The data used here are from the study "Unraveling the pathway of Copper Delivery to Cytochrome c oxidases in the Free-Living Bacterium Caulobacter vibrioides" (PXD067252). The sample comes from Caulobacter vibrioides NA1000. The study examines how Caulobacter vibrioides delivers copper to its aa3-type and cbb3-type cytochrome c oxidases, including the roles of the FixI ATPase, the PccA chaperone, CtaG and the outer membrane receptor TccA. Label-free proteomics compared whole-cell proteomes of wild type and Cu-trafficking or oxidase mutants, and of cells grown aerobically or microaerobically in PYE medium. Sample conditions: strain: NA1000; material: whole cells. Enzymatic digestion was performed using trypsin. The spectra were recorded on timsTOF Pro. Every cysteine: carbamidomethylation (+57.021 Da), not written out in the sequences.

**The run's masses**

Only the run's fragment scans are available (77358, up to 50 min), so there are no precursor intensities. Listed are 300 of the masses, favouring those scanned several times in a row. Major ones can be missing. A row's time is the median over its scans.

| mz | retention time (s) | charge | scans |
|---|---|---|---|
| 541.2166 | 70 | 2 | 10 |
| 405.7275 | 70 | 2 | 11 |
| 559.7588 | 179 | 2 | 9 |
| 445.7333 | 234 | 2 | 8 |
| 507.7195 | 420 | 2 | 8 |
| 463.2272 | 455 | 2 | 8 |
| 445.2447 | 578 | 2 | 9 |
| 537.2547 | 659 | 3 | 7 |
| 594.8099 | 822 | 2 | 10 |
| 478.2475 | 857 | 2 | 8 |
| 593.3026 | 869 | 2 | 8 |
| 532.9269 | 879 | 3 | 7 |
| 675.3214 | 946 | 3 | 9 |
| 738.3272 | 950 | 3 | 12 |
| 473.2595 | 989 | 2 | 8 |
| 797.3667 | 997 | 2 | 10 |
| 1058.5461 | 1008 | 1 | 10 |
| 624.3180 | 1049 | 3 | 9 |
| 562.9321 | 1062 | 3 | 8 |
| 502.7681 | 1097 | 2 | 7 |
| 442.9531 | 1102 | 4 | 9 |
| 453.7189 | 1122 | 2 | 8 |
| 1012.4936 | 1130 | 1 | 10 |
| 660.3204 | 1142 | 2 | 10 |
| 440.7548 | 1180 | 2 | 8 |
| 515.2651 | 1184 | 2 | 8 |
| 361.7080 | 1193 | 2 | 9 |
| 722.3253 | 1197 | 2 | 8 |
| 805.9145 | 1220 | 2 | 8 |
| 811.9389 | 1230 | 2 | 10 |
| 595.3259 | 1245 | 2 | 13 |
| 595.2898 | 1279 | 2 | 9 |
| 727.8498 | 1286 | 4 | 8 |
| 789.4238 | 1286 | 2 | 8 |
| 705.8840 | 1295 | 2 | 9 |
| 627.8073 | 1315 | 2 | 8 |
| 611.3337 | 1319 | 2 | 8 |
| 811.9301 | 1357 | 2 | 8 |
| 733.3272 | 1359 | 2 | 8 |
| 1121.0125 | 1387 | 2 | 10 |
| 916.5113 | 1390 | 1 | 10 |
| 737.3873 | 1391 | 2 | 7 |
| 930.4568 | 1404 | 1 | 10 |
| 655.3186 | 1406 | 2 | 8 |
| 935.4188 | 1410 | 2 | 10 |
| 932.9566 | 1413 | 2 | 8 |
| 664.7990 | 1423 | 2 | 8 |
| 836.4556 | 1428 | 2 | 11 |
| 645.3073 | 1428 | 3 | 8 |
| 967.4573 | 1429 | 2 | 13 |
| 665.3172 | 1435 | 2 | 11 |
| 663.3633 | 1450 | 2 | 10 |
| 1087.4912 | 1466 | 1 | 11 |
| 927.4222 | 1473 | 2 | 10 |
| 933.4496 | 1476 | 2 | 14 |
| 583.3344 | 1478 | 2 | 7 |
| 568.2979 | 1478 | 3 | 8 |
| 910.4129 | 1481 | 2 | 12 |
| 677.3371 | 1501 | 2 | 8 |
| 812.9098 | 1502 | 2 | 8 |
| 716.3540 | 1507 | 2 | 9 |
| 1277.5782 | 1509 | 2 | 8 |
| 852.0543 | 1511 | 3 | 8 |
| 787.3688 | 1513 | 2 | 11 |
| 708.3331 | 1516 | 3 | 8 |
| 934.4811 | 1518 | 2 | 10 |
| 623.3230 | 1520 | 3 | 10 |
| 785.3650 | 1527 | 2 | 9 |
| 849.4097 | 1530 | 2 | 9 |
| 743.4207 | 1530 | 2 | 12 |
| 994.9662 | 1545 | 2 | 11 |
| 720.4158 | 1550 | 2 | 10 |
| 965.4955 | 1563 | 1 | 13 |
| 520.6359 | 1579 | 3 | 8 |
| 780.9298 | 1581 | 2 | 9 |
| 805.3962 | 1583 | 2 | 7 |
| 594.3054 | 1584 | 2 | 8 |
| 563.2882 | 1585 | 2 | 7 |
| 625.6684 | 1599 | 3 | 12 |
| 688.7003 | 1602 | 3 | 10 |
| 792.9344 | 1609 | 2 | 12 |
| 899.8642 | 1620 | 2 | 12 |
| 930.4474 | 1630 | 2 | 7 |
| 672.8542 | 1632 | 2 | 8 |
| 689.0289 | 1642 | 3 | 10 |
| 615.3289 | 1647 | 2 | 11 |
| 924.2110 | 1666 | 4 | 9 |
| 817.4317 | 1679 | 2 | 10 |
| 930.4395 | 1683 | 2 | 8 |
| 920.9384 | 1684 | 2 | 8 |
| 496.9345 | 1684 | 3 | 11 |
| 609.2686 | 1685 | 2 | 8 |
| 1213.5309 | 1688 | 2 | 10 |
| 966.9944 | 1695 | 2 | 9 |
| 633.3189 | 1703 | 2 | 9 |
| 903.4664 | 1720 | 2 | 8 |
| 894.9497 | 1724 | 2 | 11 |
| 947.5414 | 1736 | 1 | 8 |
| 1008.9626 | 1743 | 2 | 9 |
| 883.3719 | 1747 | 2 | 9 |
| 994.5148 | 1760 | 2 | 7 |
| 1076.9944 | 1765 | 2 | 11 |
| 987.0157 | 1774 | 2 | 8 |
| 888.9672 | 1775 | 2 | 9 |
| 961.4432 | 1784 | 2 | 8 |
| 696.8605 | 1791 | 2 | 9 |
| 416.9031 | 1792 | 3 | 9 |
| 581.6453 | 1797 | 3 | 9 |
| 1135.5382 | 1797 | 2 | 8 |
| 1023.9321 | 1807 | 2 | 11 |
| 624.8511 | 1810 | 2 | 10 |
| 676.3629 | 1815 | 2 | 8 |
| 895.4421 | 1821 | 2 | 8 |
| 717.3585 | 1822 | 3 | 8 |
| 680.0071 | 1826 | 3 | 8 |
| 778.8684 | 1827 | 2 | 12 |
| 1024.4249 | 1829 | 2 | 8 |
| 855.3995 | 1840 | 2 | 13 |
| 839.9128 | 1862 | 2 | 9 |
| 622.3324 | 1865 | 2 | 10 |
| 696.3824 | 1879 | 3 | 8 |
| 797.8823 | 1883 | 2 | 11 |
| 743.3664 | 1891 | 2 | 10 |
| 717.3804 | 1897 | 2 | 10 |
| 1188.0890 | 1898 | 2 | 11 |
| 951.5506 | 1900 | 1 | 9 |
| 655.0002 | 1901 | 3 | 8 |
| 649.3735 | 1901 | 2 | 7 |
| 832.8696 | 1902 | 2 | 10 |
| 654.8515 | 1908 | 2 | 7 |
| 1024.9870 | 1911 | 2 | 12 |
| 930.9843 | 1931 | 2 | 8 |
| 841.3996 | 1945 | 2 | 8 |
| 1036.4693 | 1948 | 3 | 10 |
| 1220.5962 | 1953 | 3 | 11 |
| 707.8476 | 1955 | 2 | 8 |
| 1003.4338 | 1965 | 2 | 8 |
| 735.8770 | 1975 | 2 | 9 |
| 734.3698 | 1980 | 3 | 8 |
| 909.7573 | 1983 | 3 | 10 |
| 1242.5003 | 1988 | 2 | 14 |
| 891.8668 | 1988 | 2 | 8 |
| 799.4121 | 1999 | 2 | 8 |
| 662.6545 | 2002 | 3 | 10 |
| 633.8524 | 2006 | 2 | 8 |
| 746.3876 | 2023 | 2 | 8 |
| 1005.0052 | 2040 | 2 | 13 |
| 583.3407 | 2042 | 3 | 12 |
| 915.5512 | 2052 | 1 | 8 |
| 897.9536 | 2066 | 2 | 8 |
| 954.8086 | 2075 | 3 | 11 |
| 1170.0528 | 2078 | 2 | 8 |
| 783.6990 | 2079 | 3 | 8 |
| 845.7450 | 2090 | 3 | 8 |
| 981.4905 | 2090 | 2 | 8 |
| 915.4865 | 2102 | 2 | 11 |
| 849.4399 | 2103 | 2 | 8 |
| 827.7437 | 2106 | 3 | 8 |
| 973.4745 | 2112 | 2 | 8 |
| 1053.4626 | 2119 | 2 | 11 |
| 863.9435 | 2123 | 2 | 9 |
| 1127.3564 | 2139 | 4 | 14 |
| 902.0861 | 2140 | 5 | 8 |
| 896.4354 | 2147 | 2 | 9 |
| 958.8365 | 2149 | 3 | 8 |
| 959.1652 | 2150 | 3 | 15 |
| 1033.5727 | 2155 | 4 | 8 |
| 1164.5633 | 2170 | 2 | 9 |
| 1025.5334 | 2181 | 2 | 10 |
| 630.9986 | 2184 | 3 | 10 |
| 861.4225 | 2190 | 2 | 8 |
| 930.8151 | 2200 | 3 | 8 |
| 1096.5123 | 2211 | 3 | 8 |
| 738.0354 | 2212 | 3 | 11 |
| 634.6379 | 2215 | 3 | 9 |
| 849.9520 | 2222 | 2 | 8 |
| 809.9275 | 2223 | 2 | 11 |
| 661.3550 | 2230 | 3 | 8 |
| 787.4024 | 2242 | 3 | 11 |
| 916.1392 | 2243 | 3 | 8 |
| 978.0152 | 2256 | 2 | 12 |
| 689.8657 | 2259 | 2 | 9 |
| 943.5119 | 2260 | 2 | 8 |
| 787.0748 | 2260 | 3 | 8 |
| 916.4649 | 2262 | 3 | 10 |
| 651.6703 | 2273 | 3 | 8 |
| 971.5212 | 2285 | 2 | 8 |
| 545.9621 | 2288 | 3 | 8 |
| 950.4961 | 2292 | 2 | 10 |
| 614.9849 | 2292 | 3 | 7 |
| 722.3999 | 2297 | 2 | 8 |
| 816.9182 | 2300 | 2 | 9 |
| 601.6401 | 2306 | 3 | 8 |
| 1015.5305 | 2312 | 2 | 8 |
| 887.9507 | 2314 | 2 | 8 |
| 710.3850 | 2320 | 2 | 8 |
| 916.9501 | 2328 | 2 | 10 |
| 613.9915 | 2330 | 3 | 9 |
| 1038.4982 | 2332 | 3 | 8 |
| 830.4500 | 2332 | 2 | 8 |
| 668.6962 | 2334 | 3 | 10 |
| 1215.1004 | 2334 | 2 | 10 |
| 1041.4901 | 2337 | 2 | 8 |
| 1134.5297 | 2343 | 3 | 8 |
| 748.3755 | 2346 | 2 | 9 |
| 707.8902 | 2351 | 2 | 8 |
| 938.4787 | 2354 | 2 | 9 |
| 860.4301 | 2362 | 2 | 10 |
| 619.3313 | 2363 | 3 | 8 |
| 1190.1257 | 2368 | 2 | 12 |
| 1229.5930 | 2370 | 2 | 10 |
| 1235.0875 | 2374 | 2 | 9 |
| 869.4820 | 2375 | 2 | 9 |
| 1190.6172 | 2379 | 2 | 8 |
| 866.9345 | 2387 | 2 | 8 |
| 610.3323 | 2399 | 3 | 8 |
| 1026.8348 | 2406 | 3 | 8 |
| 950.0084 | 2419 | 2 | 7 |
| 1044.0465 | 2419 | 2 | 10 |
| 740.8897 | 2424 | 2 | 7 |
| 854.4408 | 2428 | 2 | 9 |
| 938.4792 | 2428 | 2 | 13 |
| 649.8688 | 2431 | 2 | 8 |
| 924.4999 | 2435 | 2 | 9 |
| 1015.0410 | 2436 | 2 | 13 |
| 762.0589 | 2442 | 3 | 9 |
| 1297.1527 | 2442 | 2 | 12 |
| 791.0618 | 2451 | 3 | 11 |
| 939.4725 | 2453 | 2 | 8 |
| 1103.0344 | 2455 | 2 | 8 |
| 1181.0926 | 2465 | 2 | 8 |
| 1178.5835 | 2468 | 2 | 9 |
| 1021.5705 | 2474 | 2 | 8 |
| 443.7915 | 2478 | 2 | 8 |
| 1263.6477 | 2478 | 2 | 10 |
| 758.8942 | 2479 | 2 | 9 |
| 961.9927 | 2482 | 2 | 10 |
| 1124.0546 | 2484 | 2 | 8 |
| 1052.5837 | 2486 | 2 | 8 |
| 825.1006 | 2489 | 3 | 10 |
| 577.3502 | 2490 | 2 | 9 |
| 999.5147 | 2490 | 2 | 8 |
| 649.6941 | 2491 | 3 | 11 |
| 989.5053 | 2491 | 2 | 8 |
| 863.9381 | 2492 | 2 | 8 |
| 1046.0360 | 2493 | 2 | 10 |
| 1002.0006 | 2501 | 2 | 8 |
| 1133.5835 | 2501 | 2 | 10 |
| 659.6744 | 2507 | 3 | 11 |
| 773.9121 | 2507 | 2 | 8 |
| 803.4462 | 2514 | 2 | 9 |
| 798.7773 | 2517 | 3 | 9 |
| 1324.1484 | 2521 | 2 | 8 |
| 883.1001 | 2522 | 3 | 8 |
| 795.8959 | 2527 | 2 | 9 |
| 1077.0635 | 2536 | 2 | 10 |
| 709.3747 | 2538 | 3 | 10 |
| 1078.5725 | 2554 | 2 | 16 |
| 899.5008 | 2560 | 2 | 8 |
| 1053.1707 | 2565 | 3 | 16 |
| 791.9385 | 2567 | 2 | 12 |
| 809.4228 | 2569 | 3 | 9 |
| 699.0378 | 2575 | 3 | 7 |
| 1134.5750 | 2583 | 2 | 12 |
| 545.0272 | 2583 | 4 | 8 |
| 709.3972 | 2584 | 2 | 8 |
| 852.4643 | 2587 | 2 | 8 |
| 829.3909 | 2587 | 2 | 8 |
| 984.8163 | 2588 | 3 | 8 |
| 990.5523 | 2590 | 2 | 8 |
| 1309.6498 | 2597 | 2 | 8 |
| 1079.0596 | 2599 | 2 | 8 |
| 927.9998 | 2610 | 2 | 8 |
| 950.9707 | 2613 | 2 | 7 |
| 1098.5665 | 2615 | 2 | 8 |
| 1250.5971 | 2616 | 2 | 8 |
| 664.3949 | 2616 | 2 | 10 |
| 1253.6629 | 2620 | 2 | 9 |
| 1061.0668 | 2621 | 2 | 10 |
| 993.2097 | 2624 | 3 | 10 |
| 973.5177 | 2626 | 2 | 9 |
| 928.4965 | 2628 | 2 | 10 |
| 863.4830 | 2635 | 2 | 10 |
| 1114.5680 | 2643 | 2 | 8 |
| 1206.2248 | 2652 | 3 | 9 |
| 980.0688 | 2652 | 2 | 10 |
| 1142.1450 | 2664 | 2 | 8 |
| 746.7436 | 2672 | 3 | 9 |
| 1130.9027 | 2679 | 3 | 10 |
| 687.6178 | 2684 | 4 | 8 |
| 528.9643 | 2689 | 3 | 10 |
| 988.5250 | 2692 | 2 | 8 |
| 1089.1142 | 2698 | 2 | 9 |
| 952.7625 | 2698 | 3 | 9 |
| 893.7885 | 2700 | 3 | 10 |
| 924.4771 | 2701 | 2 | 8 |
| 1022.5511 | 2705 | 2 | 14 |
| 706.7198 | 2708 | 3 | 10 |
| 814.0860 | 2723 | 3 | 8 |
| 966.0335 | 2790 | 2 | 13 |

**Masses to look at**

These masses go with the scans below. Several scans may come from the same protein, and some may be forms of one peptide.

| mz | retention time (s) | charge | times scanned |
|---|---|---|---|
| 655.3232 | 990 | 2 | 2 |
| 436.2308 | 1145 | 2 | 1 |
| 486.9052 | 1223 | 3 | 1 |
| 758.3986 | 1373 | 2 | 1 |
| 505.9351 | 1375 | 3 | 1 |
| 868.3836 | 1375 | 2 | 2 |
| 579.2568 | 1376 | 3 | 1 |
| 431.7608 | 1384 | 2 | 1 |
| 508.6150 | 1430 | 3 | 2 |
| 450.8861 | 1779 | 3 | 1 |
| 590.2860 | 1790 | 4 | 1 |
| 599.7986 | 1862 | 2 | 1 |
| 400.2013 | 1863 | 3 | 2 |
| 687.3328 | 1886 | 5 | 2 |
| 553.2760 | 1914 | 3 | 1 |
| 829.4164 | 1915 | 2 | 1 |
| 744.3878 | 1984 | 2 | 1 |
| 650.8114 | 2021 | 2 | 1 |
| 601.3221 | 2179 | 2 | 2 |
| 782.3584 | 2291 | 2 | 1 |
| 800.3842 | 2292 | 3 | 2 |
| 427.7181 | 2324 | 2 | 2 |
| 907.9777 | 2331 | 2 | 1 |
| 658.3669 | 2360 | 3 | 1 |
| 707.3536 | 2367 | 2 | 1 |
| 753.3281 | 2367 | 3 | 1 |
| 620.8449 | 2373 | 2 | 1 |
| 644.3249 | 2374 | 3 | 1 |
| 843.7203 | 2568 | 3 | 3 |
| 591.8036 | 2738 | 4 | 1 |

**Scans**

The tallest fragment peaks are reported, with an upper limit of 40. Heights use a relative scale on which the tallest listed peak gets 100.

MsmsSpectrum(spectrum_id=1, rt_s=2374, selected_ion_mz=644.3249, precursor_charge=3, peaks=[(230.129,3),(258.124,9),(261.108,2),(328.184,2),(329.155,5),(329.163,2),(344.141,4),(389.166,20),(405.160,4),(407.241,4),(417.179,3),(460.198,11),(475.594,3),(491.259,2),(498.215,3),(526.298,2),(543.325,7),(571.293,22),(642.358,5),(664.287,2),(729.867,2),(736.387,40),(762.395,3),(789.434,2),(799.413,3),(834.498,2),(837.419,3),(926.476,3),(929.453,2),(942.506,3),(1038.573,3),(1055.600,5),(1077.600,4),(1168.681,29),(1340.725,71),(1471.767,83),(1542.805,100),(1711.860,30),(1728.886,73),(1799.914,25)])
Sequences that fit:
  MAWAMGDIIENRPALSR	99%
Source protein: Short chain dehydrogenase (CCNA_03799, A0A0H3CG21)
Peak labels: y14 (1542.81); y13 (1471.77); y15 (1728.89); y12 (1340.73); y13^2 (736.39); y15-17 (1711.86); y10 (1168.68); y16 (1799.91); b3 (389.17); b4 (460.20); internal-AW (258.12); y5 (543.33); y11^2 (642.36); y9 (1055.60); y7^2 (407.24); y9-17 (1038.57); internal-AW-28 (230.13); y8 (942.51); internal-MGDI (417.18); y5-17 (526.30); internal-AWA (329.16)

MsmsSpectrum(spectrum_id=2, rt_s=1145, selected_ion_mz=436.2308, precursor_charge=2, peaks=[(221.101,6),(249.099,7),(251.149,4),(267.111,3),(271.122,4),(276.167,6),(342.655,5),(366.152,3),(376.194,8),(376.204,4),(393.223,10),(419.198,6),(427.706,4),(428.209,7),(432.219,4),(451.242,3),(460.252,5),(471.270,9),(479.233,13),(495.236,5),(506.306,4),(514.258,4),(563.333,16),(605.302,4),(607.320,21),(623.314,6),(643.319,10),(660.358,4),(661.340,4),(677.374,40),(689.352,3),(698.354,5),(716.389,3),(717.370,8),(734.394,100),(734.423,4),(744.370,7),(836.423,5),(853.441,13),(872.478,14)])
Sequences that fit:
  HGNGIFAR	99%
Source protein: carbonic anhydrase (CCNA_03687, A0A0H3CE14)
Peak labels: y7 (734.39); y6 (677.37); y5 (563.33); b5 (479.23); y3 (393.22); y7-17 (717.37); y3-17 (376.19); y4 (506.31); y6-17 (660.36); a5 (451.24); b4 (366.15)

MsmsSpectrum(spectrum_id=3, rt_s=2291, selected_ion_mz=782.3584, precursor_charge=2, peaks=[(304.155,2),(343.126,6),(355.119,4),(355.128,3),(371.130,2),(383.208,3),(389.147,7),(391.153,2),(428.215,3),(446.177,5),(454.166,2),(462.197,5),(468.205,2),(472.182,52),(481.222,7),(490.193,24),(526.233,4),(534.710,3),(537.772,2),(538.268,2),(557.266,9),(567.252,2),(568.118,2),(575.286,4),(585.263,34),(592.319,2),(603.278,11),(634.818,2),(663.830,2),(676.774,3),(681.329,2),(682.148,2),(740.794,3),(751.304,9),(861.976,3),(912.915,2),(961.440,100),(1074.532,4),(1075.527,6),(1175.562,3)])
Sequences that fit:
  SDWTIPLCTGEER	90%
Source protein: DNA methyltransferase CcrM (ccrMIM, B8GZ33)
Peak labels: y8 (961.44); b4-18 (472.18); b5-18 (585.26); b4 (490.19); b5 (603.28); y6 (751.30); y8^2 (481.22); b3 (389.15); y9 isotope (1075.53); a4 (462.20); y9 (1074.53); a5 (575.29); y10 (1175.56); y11^2 (681.33); b3-18 (371.13); y9^2 (537.77)

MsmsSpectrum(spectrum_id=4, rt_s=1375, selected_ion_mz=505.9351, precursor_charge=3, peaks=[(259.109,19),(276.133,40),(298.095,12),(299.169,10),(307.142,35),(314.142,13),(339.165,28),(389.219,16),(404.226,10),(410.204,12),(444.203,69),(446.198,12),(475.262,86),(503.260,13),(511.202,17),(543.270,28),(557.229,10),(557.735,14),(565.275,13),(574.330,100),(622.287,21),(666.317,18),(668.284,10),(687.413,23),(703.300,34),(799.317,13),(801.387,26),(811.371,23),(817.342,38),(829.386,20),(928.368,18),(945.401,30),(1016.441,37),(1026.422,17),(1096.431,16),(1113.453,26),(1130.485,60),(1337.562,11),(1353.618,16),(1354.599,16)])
Sequences that fit:
  AQVHETYIVAQTR	99%
Source protein: DNA mismatch repair protein MutL (mutL, B8H173)
Peak labels: y5 (574.33); y4 (475.26); a7 (801.39); y6 (687.41); b7-18 (811.37); b7 (829.39); b6 (666.32); b5 (565.28); b3 (299.17); y3 (404.23)
Probable second peptide in the scan: FQINAQNCVHCK, 3+, precursor 506.90. Ions: b2 (276.13); y2 (307.14); b3 (389.22); y3 (444.20); b4 (503.26); y4 (543.27); y5 (703.30); y6 (817.34); y7 (945.40); y8 (1016.44); y9 (1130.49)

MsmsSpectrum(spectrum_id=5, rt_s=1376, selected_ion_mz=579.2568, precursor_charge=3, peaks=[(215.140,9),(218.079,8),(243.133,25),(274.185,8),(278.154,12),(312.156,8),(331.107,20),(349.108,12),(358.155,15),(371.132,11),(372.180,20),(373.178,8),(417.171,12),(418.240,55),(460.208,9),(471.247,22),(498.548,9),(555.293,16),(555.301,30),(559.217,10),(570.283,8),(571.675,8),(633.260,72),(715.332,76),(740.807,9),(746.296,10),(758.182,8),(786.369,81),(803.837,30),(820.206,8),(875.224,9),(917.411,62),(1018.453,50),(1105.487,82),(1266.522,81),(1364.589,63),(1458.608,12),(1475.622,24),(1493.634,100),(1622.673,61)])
Sequences that fit:
  LEEVCSTMACHGSVR	99%
Source protein: DNA mismatch repair protein MutL (mutL, B8H173)
Peak labels: y13 (1493.63); y10 (1105.49); y7 (786.37); y6 (715.33); y11^2 (633.26); y12 (1364.59); y8 (917.41); y14 (1622.67); y4 (418.24); y9 (1018.45); y5 (555.30); b2 (243.13); y13-18 (1475.62); b4 (471.25); b3 (372.18); y5^2 (278.15); y13^3 (498.55); a2 (215.14); y2 (274.19)

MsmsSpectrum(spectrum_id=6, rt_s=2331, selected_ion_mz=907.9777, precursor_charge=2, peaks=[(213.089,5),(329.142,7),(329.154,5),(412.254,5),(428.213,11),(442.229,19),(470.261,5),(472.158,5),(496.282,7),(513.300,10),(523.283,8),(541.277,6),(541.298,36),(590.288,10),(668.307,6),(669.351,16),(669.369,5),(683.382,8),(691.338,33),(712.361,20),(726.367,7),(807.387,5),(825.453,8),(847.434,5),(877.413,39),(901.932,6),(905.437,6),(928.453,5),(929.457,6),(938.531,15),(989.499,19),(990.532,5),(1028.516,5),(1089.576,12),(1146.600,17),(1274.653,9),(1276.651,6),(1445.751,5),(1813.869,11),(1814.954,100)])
Sequences that fit:
  AAIDAVQGVLWTNNASGK	90%
Source protein: histidine kinase (CCNA_03143, A0A0H3CBI6)
Peak labels: y8 (877.41); b6 (541.30); y7 (691.34); b5 (442.23); y11 (1146.60); b7 (669.35); b10 (938.53); y10 (1089.58); y6 (590.29); a6 (513.30); y12 (1274.65); b9 (825.45); b6-18 (523.28); b8 (726.37)

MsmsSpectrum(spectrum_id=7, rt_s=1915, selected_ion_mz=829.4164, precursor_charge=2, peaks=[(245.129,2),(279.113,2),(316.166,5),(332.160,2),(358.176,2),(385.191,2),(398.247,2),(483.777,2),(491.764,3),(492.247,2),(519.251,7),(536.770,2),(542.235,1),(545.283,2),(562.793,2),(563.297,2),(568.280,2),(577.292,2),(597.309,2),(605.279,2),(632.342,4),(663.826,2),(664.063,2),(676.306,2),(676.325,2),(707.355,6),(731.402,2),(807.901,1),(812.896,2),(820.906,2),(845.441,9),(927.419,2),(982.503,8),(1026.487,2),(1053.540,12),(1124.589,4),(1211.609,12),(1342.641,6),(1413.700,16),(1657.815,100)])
Sequences that fit:
  LMAMSAAHNVLTNER	99%
Source protein: histidine kinase (CCNA_03143, A0A0H3CBI6)
Peak labels: p (1657.82); y13 (1413.70); y11 (1211.61); y9 (1053.54); y7 (845.44); y8 (982.50); y4 (519.25); y13^2 (707.36); y12 (1342.64); b3 (316.17); y5 (632.34); y10 (1124.59); y8^2 (491.76); y10^2 isotope (563.30); p-17^2 (820.91); y10^2 (562.79); y11-18^2 (597.31); b2 (245.13); y6 (731.40); b10 (1026.49); b7 (676.33); b9 (927.42); b6 (605.28)

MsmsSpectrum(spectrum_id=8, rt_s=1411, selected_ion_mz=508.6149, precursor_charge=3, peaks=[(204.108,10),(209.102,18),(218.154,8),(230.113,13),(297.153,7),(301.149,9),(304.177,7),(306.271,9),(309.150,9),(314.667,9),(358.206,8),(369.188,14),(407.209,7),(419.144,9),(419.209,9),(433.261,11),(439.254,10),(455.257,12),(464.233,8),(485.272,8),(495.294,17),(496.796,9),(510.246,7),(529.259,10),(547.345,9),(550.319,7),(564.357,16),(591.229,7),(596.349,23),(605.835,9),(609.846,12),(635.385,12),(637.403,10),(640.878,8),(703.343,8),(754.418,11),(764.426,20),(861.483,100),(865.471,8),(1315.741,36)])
Sequences that fit:
  AHPTQKPEALLYR	99%
Source protein: DNA methyltransferase CcrM (ccrMIM, B8GZ33)
Peak labels: y7 (861.48); y11 (1315.74); y6 (764.43); b2 (209.10); y8^2 (495.29); y4 (564.36); internal-TQ (230.11); y5 (635.39); y10^2 (609.85); b4^2 (204.11); y11^3 (439.25); y9-18^2 (550.32); b4 (407.21)

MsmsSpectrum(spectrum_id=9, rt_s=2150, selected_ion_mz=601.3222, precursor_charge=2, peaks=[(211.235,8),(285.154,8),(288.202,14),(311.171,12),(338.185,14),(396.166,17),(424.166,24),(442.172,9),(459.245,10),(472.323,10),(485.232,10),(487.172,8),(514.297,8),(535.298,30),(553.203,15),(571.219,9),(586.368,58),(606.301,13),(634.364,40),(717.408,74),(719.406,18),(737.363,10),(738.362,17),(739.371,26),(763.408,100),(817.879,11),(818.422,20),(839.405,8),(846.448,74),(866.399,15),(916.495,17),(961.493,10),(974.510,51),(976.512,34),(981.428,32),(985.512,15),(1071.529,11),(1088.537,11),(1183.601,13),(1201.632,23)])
Sequences that fit:
  LNGAEMNALLR	99%
Source protein: DNA mismatch repair protein MutL (mutL, B8H173)
Peak labels: y7 (846.45); y6 (717.41); y5 (586.37); y9 (974.51); p (1201.63); y2 (288.20); b4-18 (338.19); y10 (1088.54); y10-17 (1071.53); y4 (472.32); y8^2 (459.25); b5 (485.23); b3 (285.15)

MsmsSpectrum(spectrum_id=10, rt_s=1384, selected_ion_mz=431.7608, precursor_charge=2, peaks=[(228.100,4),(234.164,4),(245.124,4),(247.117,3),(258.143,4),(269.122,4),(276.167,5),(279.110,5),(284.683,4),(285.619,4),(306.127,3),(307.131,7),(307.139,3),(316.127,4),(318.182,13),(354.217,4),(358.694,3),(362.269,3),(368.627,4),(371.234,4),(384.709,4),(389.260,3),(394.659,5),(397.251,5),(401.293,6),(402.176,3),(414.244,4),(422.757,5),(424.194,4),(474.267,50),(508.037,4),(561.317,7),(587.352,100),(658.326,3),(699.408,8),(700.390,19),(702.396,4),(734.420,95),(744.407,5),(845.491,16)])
Sequences that fit:
  KFIGIER	75%
Source protein: DNA methyltransferase CcrM (ccrMIM, B8GZ33), if the peptide is right
Peak labels: y5 (587.35); y6 (734.42); y4 (474.27); internal-FIG (318.18); b2 (276.17); p-18^2 (422.76); b3 (389.26)

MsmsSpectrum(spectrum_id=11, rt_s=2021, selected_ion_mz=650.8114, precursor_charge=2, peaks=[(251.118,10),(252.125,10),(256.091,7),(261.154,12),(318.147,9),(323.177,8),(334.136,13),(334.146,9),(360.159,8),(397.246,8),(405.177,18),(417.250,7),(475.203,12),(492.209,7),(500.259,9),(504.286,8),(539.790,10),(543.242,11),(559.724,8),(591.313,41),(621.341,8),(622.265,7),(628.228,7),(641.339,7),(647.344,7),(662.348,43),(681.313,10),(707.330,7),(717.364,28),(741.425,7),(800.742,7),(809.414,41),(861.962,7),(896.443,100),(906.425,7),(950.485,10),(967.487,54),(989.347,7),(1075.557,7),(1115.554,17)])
Sequences that fit:
  DAFASFASSGVNK	99%
Source protein: Short chain dehydrogenase (CCNA_03799, A0A0H3CG21)
Peak labels: y9 (896.44); y10 (967.49); y7 (662.35); y8 (809.41); y6 (591.31); b4 (405.18); b3 (334.14); y2 (261.15); y5 (504.29); b5 (492.21); y4 (417.25)

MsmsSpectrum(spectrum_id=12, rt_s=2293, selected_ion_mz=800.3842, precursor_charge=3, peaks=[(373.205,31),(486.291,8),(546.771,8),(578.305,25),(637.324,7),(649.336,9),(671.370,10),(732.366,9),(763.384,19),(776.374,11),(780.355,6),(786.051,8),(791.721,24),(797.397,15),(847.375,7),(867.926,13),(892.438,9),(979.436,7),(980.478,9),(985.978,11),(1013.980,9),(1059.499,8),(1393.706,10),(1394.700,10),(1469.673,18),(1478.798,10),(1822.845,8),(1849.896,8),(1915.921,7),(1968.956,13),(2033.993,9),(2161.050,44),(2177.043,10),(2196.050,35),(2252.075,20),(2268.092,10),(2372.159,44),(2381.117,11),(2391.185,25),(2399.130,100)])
Sequences that fit:
  FGPETIIHGDCIEQMNALPEK	90%
Source protein: DNA methyltransferase CcrM (ccrMIM, B8GZ33)
Peak labels: p (2399.13); y3 (373.21); y20 (2252.08); b13 (1469.67); y17 (1968.96); y19-18 (2177.04); y6 (671.37); b18^2 (1013.98); y16-18 (1849.90); y9 (1059.50); y4 (486.29)

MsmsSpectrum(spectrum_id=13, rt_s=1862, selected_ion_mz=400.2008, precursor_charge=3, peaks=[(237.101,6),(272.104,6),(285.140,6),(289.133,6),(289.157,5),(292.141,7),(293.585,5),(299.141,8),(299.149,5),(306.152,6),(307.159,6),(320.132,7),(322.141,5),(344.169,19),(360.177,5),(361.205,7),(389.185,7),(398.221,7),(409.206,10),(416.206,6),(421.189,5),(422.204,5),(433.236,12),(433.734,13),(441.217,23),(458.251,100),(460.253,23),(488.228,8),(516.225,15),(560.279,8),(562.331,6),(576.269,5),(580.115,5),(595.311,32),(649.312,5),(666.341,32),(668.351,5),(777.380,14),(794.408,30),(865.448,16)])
Sequences that fit:
  WFAQAHPWR	99%
Source protein: N-carbamoylputrescine amidase (CCNA_00212, A0A0H3C689)
Peak labels: y3 (458.25); y4 (595.31); y5 (666.34); y6 (794.41); y2-17 (344.17); y7 (865.45); b4-17 (516.23); y6-17 (777.38); y2 (361.21); y5-17 (649.31)

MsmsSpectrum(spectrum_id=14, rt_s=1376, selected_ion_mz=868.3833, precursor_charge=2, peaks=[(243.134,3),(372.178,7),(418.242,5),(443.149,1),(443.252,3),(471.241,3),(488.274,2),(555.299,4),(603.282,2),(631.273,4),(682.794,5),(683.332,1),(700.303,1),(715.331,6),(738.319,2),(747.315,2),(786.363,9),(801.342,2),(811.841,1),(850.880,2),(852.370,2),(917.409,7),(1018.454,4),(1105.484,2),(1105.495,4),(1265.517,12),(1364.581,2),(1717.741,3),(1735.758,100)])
Same neutral mass as scan 5, at another charge and at about the same time. Shared peaks include scan 5's y4, y5, y6, y7, y8, y9, y10 and y12.
Sequences that fit:
  LEEVCSTMACHGSVR	99%
Source protein: DNA mismatch repair protein MutL (mutL, B8H173)
Peak labels: p (1735.76); y11 (1265.52); y7 (786.36); y8 (917.41); b3 (372.18); y6 (715.33); y4 (418.24); y12^2 (682.79); y5 (555.30); y9 (1018.45); b5 (631.27); b4 (471.24); a4 (443.25); b2 (243.13); y13^2 (747.32); y13-18^2 (738.32); y10 (1105.48); b7-18 (801.34); a5 (603.28); y12 (1364.58); y14^2 (811.84); b6-18 (700.30)

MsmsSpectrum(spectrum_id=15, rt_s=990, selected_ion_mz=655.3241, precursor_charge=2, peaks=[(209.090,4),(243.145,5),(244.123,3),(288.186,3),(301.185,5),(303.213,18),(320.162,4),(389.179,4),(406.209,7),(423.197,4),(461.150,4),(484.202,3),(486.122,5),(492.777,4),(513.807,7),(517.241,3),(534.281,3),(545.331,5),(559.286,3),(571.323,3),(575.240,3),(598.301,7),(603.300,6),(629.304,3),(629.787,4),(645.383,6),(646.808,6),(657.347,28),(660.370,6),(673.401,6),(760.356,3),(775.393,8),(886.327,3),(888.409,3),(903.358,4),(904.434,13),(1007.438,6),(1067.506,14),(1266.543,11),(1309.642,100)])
Sequences that fit: unidentified

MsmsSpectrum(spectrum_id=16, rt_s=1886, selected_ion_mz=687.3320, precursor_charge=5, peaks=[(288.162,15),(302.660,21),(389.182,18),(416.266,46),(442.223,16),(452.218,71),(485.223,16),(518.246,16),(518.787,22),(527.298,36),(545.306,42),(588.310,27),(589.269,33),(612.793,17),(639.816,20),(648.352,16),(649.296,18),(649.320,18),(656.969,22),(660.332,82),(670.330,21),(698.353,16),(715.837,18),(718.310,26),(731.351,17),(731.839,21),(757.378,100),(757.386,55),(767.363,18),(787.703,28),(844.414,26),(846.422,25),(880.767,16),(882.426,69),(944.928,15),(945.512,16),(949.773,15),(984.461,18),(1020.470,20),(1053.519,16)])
Sequences that fit:
  AMASVKPMEPDPAHAPEAHAPPQEVSPDEALGR	90%
Source protein: carbonic anhydrase (CCNA_03687, A0A0H3CE14)
Peak labels: y6 (660.33); internal-PPQE (452.22); y7 (757.39); y4 (416.27); y5 (545.31); y5-18 (527.30); internal-PDPAHA (589.27); b23^3 (787.70); b6 (588.31); y8 (844.41); b14^2 (731.84); y12^2 (649.32); b19^2 (984.46); b15^2 (767.36)

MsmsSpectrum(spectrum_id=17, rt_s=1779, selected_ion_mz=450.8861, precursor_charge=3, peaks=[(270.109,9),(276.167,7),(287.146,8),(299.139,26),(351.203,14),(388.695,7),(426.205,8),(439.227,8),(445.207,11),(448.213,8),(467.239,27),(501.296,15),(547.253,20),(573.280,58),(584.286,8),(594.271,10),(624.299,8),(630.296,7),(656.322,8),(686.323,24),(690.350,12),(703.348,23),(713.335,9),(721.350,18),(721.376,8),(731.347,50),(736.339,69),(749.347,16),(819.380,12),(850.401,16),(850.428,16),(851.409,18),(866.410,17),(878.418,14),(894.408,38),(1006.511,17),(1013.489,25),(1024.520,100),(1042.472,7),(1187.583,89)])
Sequences that fit:
  YYFRPGDTGFK	99%
Source protein: N-carbamoylputrescine amidase (CCNA_00212, A0A0H3C689)
Peak labels: y9 (1024.52); y10 (1187.58); internal-YFR (467.24); a2 (299.14); y7 (721.35); y9-18 (1006.51); y3 (351.20); p-17^3 (445.21); internal-PGD (270.11); y8^2 (439.23); y6 (624.30)

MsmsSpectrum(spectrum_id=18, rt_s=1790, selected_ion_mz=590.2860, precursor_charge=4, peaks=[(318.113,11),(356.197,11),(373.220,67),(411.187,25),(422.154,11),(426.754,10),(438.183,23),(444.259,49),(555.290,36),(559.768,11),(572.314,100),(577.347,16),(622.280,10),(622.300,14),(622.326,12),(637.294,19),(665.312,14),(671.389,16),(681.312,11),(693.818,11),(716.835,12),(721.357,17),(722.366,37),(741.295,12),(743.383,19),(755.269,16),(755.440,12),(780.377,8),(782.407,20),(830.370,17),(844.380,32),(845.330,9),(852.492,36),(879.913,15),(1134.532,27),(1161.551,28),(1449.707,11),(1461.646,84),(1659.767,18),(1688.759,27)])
Sequences that fit:
  GENHALVHWSESGGPEVQAPTR	90%
Source protein: histidine kinase (CCNA_03143, A0A0H3CBI6)
Peak labels: y5 (572.31); b14 (1461.65); y3 (373.22); y4 (444.26); y5-17 (555.29); b16^2 (844.38); y7-18 (782.41); b7 (721.36); y6 (671.39); b6 (622.30); b12-18^2 (665.31); internal-PEVQAP (622.33); y3-17 (356.20); b13-18^2 (693.82); b11-17^2 (622.28)

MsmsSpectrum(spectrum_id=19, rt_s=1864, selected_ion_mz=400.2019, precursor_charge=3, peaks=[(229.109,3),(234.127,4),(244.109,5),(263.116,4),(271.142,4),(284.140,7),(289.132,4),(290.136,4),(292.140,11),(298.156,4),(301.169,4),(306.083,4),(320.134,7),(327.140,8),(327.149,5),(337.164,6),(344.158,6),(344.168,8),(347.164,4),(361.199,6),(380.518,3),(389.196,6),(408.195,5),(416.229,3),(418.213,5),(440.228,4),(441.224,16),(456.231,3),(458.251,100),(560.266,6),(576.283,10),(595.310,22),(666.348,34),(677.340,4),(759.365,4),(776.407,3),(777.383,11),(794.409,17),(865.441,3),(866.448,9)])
The same precursor as scan 13 and at about the same time. The peaks in common include that scan's y2, y3, y4, y5, y6 and y7.
Sequences that fit:
  WFAQAHPWR	99%
Source protein: N-carbamoylputrescine amidase (CCNA_00212, A0A0H3C689)
Peak labels: y3 (458.25); y5 (666.35); y4 (595.31); y6 (794.41); y3-17 (441.22); y6-17 (777.38); y2-17 (344.17); internal-PW (284.14); internal-QAH (337.16); y2 (361.20); y6-17^2 (389.20); y4^2 (298.16); internal-AQA (271.14); y7 (865.44)

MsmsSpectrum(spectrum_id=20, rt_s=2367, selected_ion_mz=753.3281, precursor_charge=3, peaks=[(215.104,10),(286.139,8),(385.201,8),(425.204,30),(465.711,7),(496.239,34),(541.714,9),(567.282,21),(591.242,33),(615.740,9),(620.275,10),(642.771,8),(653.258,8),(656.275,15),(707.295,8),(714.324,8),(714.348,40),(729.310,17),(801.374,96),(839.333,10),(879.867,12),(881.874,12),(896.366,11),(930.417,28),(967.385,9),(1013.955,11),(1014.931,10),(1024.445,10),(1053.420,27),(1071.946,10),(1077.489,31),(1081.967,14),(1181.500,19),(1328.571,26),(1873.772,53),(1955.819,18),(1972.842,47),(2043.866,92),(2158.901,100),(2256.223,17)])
Sequences that fit:
  VDAVDDHWDQFESFAAYDK	99%
Source protein: DNA methyltransferase CcrM (ccrMIM, B8GZ33)
Peak labels: y18 (2158.90); y7 (801.37); y17 (2043.87); y15 (1873.77); y16 (1972.84); y6 (714.35); y4 (496.24); b10^2 (591.24); y9 (1077.49); y3 (425.20); y8 (930.42); b9 (1053.42); b11 (1328.57); y5 (567.28); b10 (1181.50); y16-17 (1955.82); b12^2 (729.31); b11-17^2 (656.28); b15^2 (881.87); y14^2 (879.87); b2 (215.10); b3 (286.14); b4 (385.20); y8^2 (465.71)

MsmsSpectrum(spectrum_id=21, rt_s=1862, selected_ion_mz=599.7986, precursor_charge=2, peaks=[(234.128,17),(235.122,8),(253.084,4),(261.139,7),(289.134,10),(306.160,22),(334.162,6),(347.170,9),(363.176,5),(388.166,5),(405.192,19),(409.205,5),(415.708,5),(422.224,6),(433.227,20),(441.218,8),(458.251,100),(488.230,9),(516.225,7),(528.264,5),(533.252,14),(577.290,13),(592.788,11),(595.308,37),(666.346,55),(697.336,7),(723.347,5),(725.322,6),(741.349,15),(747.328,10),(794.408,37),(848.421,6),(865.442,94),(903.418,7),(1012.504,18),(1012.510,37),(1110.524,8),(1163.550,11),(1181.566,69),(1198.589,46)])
The same neutral mass as scan 19, at another charge and at about the same time. Recurring here: scan 19's y3, y4, y5, y6 and y7.
Sequences that fit:
  WFAQAHPWR	99%
Source protein: N-carbamoylputrescine amidase (CCNA_00212, A0A0H3C689)
Peak labels: y3 (458.25); y7 (865.44); y5 (666.35); p (1198.59); y4 (595.31); y6 (794.41); y8 (1012.51); a2 (306.16); y7^2 (433.23); b3 (405.19); b6 (741.35); b4 (533.25); internal-FAQ (347.17); y3-17 (441.22); b4-17 (516.23); y7-17 (848.42)

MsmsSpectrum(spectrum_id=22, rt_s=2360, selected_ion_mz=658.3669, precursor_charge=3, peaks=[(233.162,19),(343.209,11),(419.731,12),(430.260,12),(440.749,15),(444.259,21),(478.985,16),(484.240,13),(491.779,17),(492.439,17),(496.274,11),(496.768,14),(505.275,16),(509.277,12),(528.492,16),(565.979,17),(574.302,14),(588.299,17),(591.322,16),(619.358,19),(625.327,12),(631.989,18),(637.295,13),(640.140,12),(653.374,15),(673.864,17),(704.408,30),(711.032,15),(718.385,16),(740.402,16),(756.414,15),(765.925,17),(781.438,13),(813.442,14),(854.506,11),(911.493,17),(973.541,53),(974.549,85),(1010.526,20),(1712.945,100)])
Sequences that fit:
  FLPSLADKQPATLFTPAR	90%
Source protein: DUF2891 domain-containing protein (CCNA_01256, A0A0H3C6W9)
Peak labels: y16 (1712.95); y9 (973.54); y6 (704.41); y4 (444.26); a2 (233.16); b9-18^2 (491.78); y5 (591.32); b14-18^2 (756.41); y5-17 (574.30); internal-PSLAD (484.24); y3 (343.21)

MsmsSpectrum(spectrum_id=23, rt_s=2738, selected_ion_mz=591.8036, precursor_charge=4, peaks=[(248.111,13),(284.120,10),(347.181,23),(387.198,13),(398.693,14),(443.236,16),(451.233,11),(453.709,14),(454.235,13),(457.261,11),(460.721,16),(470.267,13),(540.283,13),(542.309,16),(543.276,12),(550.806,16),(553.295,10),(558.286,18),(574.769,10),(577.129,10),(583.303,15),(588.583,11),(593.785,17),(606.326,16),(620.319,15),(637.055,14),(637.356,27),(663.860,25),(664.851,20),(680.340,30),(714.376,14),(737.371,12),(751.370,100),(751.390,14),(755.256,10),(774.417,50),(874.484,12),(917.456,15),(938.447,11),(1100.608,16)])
Sequences that fit:
  GPGGKPDAAWTPEQVVHFMLAR	90%
Source protein: Short chain dehydrogenase (CCNA_03799, A0A0H3CG21)
Peak labels: b9 (751.37); y6 (774.42); b8 (680.34); y5 (637.36); y11^2 (663.86); b10-17^2 (460.72); y9^2 (550.81); y9 (1100.61); y10-18^2 (606.33); y5-17 (620.32); y12^2 (714.38); internal-PEQV (454.24); y20^3 (737.37)

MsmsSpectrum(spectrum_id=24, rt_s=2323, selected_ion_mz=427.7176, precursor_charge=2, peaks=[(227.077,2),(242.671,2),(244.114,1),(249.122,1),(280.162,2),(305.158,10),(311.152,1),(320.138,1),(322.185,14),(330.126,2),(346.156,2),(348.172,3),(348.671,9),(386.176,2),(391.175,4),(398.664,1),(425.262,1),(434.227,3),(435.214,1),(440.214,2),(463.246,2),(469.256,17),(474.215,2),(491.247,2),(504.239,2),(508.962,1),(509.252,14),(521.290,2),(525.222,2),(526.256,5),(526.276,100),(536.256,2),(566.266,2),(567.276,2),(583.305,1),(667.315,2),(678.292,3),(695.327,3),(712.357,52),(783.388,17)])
Sequences that fit:
  AAWGFFR	99%
Source protein: N-carbamoylputrescine amidase (CCNA_00212, A0A0H3C689)
Peak labels: y4 (526.28); y5 (712.36); y6 (783.39); y3 (469.26); y4-17 (509.25); y2 (322.19); y2-17 (305.16); internal-WGF (391.18); y5-17 (695.33); y5-17^2 (348.17); b4 (386.18); b3-18 (311.15)

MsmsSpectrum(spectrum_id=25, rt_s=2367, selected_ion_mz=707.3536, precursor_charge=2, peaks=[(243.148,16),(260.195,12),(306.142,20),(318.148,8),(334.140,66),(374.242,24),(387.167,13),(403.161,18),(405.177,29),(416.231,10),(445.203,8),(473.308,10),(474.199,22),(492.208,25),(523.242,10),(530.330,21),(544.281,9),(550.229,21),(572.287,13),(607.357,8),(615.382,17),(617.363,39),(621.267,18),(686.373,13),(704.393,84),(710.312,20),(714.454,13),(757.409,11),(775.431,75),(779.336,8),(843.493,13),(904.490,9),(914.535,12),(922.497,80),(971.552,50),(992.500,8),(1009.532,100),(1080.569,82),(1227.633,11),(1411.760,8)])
Compared with scan 11, the neutral mass is about 113.08 Da heavier. The peaks in common include scan 11's b3, b4 and b5. Shifted by that mass: that scan's y2 to 374.24 (y3 here), y4 to 530.33 (y5 here), y5 to 617.36 (y6 here), y6 to 704.39 (y7 here), y7 to 775.43 (y8 here).
Sequences that fit:
  DAFASFASSGVNKL	99%
Source protein: Short chain dehydrogenase (CCNA_03799, A0A0H3CG21)
Peak labels: y10 (1009.53); y7 (704.39); y11 (1080.57); y9 (922.50); y8 (775.43); b3 (334.14); y6 (617.36); b4 (405.18); b5 (492.21); y3 (374.24); b5-18 (474.20); y5 (530.33); a3 (306.14); b7 (710.31); b6-18 (621.27); b4-18 (387.17); y2 (260.20); y12 (1227.63); y4 (473.31); y9-18 (904.49); b8-18 (779.34); y10-17 (992.50)
Probable second peptide in the scan: MAAGLGAEVVVLER, 2+, precursor 707.89. Ions: b7 (572.29); y5 (615.38); y6 (714.45); y7 (843.49); y8 (914.54); y9 (971.55)

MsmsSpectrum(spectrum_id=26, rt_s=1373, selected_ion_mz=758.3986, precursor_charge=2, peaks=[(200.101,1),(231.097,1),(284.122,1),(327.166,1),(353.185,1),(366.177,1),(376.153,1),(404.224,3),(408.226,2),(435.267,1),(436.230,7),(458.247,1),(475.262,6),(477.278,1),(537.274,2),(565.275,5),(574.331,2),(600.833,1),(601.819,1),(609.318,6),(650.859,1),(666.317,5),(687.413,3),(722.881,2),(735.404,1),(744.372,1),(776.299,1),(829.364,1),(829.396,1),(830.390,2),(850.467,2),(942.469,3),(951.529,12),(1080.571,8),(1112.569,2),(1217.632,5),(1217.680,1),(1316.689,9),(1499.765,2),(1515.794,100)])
Same neutral mass as scan 4, in a different charge state and at about the same time. Shared peaks include that scan's b5, b6, b7, y3, y4, y5 and y6.
Sequences that fit:
  AQVHETYIVAQTR	99%
Source protein: DNA mismatch repair protein MutL (mutL, B8H173)
Peak labels: p (1515.79); y8 (951.53); y11 (1316.69); y9 (1080.57); b4 (436.23); y4 (475.26); y10^2 (609.32); y10 (1217.63); b5 (565.28); b6 (666.32); y6 (687.41); y3 (404.22); b8 (942.47); y7 (850.47); a5 (537.27); y12^2 (722.88); y5 (574.33); b10 (1112.57); internal-VHE (366.18); b2 (200.10); b7 (829.40)

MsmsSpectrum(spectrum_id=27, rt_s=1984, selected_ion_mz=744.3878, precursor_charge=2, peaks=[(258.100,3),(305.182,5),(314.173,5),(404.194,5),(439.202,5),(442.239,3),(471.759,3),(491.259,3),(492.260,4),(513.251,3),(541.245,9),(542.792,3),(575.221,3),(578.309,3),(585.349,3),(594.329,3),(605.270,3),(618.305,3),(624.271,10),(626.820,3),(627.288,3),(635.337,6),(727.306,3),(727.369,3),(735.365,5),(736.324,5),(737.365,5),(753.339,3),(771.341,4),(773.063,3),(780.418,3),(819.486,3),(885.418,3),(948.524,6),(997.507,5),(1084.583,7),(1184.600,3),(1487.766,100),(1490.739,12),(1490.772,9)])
Sequences that fit:
  FANAHETLIWASK	99%
Source protein: DNA methyltransferase CcrM (ccrMIM, B8GZ33)
Peak labels: p (1487.77); b5 (541.25); y9 (1084.58); y11^2 (635.34); b9 (997.51); b4 (404.19); y3 (305.18); b7 (771.34); y9^2 (542.79); y11-17^2 (626.82); y4 (491.26); b7-18 (753.34); y10^2 (578.31)

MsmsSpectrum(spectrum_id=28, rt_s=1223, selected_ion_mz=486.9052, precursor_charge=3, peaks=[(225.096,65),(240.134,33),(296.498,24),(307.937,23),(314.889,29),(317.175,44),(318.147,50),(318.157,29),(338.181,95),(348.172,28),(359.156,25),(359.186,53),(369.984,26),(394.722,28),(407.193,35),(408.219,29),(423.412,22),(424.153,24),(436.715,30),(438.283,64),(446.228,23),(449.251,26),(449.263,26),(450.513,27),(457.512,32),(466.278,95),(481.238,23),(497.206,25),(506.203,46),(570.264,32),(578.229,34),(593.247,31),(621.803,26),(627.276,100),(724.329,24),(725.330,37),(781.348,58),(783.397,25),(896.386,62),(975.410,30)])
Sequences that fit:
  KSHIPDGPGYMEK	99%
Source protein: N-carbamoylputrescine amidase (CCNA_00212, A0A0H3C689)
Peak labels: y5 (627.28); b4 (466.28); internal-SHI (338.18); a4 (438.28); y8 (896.39); y7 (781.35); b7-18^2 (359.19); y3 (407.19); y4 (570.26); b9-17^2 (436.72); y9-18 (975.41); b4-17 (449.25); y6 (724.33); internal-YME (424.15); p-17^3 (481.24)

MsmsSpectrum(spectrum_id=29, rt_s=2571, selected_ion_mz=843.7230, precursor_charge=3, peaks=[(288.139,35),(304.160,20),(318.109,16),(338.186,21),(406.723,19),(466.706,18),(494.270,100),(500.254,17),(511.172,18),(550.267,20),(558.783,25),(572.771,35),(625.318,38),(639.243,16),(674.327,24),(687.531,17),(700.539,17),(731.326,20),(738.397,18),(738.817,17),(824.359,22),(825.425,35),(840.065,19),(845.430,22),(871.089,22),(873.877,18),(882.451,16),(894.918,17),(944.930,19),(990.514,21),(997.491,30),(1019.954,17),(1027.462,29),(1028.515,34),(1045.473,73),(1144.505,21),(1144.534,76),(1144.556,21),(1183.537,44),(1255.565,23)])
Sequences that fit:
  EGPHYFNSLVMADADGSLMGVYR	99%
Source protein: N-carbamoylputrescine amidase (CCNA_00212, A0A0H3C689)
Peak labels: y4 (494.27); b10 (1144.53); b9 (1045.47); y11 (1183.54); y5 (625.32); internal-MGV (288.14); b10^2 (572.77); y7 (825.43); y9 (997.49); b9-18 (1027.46); b15^2 (824.36); y2 (338.19); b6 (731.33); b8^2 (466.71); y6 (738.40); internal-MAD (318.11); y8 (882.45)

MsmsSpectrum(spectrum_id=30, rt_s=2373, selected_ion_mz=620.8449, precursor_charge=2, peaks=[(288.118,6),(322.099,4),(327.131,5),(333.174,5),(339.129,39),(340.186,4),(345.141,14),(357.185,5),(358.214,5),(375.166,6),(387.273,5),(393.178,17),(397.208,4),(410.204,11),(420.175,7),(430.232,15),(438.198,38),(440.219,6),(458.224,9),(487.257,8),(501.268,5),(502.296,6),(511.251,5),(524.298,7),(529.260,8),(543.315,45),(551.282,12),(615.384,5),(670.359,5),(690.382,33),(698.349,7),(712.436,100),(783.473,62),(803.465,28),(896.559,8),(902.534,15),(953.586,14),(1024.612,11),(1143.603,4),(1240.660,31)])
Sequences that fit:
  TDAGLAPIDVLR	90%
Source protein: DNA methyltransferase CcrM (ccrMIM, B8GZ33)
Peak labels: y6 (712.44); y7 (783.47); a5 (430.23); b4 (345.14); y9 (953.59); y10 (1024.61); b5 (458.22); b6 (529.26); y8 (896.56); b3 (288.12); y4 (502.30); b5-18 (440.22); b6-18 (511.25); y3 (387.27); y5 (615.38); b4-18 (327.13); a6 (501.27); internal-APID (397.21)

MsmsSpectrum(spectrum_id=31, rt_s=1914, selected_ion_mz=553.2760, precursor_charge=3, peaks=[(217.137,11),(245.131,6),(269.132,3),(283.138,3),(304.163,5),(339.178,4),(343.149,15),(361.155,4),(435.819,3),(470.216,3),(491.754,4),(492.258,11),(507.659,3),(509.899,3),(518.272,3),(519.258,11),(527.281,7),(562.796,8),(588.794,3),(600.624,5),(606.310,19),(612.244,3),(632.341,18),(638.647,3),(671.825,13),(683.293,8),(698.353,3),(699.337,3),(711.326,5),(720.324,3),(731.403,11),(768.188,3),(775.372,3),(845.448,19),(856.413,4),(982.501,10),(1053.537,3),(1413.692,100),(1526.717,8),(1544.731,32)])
The same neutral mass as scan 7, in a different charge state and at about the same time. Shared peaks include scan 7's y5, y6, y7, y8, y8^2, y9, y10^2 and y13.
Sequences that fit:
  LMAMSAAHNVLTNER	99%
Source protein: histidine kinase (CCNA_03143, A0A0H3CBI6)
Peak labels: y13 (1413.69); y14 (1544.73); y7 (845.45); y11^2 (606.31); y5 (632.34); y12^2 (671.83); a2 (217.14); y4 (519.26); y6 (731.40); y8 (982.50); y10^2 (562.80); y14-18 (1526.72); y9^2 (527.28); b2 (245.13); y2 (304.16); internal-AMSA (361.16); y8^2 (491.75); y9-18^2 (518.27); y13-18^2 (698.35); y9 (1053.54)

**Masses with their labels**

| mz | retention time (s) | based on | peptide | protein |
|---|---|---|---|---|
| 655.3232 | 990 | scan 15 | no label | - |
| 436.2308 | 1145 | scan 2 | HGNGIFAR | carbonic anhydrase (A0A0H3CE14) |
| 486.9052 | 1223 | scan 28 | KSHIPDGPGYMEK | N-carbamoylputrescine amidase (A0A0H3C689) |
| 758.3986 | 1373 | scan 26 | AQVHETYIVAQTR | mutL |
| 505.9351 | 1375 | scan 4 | AQVHETYIVAQTR | mutL |
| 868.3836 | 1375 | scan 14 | LEEVCSTMACHGSVR | mutL |
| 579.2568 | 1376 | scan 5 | LEEVCSTMACHGSVR | mutL |
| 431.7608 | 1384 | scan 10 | KFIGIER (uncertain) | ccrMIM, if the peptide is right |
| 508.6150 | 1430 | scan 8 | AHPTQKPEALLYR | ccrMIM |
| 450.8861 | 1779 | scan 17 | YYFRPGDTGFK | N-carbamoylputrescine amidase (A0A0H3C689) |
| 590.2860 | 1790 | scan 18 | GENHALVHWSESGGPEVQAPTR | histidine kinase (A0A0H3CBI6) |
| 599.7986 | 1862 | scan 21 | WFAQAHPWR | N-carbamoylputrescine amidase (A0A0H3C689) |
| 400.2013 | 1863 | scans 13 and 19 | WFAQAHPWR | N-carbamoylputrescine amidase (A0A0H3C689) |
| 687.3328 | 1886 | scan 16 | AMASVKPMEPDPAHAPEAHAPPQEVSPDEALGR | carbonic anhydrase (A0A0H3CE14) |
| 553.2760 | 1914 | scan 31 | LMAMSAAHNVLTNER | histidine kinase (A0A0H3CBI6) |
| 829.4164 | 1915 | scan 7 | LMAMSAAHNVLTNER | histidine kinase (A0A0H3CBI6) |
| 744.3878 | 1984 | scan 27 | FANAHETLIWASK | ccrMIM |
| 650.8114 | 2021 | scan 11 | DAFASFASSGVNK | Short chain dehydrogenase (A0A0H3CG21) |
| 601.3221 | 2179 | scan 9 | LNGAEMNALLR | mutL |
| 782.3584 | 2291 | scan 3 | SDWTIPLCTGEER | ccrMIM |
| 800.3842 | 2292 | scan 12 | FGPETIIHGDCIEQMNALPEK | ccrMIM |
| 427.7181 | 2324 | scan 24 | AAWGFFR | N-carbamoylputrescine amidase (A0A0H3C689) |
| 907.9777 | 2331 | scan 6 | AAIDAVQGVLWTNNASGK | histidine kinase (A0A0H3CBI6) |
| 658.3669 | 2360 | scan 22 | FLPSLADKQPATLFTPAR | DUF2891 domain-containing protein (A0A0H3C6W9) |
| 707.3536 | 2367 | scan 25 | DAFASFASSGVNKL | Short chain dehydrogenase (A0A0H3CG21) |
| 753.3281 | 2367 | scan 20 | VDAVDDHWDQFESFAAYDK | ccrMIM |
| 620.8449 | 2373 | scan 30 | TDAGLAPIDVLR | ccrMIM |
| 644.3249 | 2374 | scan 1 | MAWAMGDIIENRPALSR | Short chain dehydrogenase (A0A0H3CG21) |
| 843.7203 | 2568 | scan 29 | EGPHYFNSLVMADADGSLMGVYR | N-carbamoylputrescine amidase (A0A0H3C689) |
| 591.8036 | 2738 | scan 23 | GPGGKPDAAWTPEQVVHFMLAR | Short chain dehydrogenase (A0A0H3CG21) |

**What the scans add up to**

- Scans 1, 11, 23 and 25: 4 peptides of Short chain dehydrogenase (CCNA_03799, A0A0H3CG21). These scans cover residues 226-247, 271-287 and 294-307 of its 307 residues.
- Scans 2 and 16: 2 peptides of carbonic anhydrase (CCNA_03687, A0A0H3CE14). These scans cover residues 56-88 and 91-98 of its 275 residues.
- Scans 3, 8, 12, 20, 27 and 30: 6 peptides of DNA methyltransferase CcrM (ccrMIM, B8GZ33). These scans cover residues 3-23, 50-68, 130-142, 167-179, 188-200 and 339-350 of its 358 residues. Scan 10 may belong here too.
- Scans 4, 5, 9, 14 and 26: 3 peptides of DNA mismatch repair protein MutL (mutL, B8H173). These scans cover residues 453-465, 575-589 and 594-604 of its 637 residues.
- Scans 6, 7, 18 and 31: 3 peptides of histidine kinase (CCNA_03143, A0A0H3CBI6). These scans cover residues 139-156, 425-439 and 514-535 of its 589 residues.
- Scans 13, 17, 19, 21, 24, 28 and 29: 5 peptides of N-carbamoylputrescine amidase (CCNA_00212, A0A0H3C689). These scans cover residues 59-67, 94-140 and 270-276 of its 292 residues.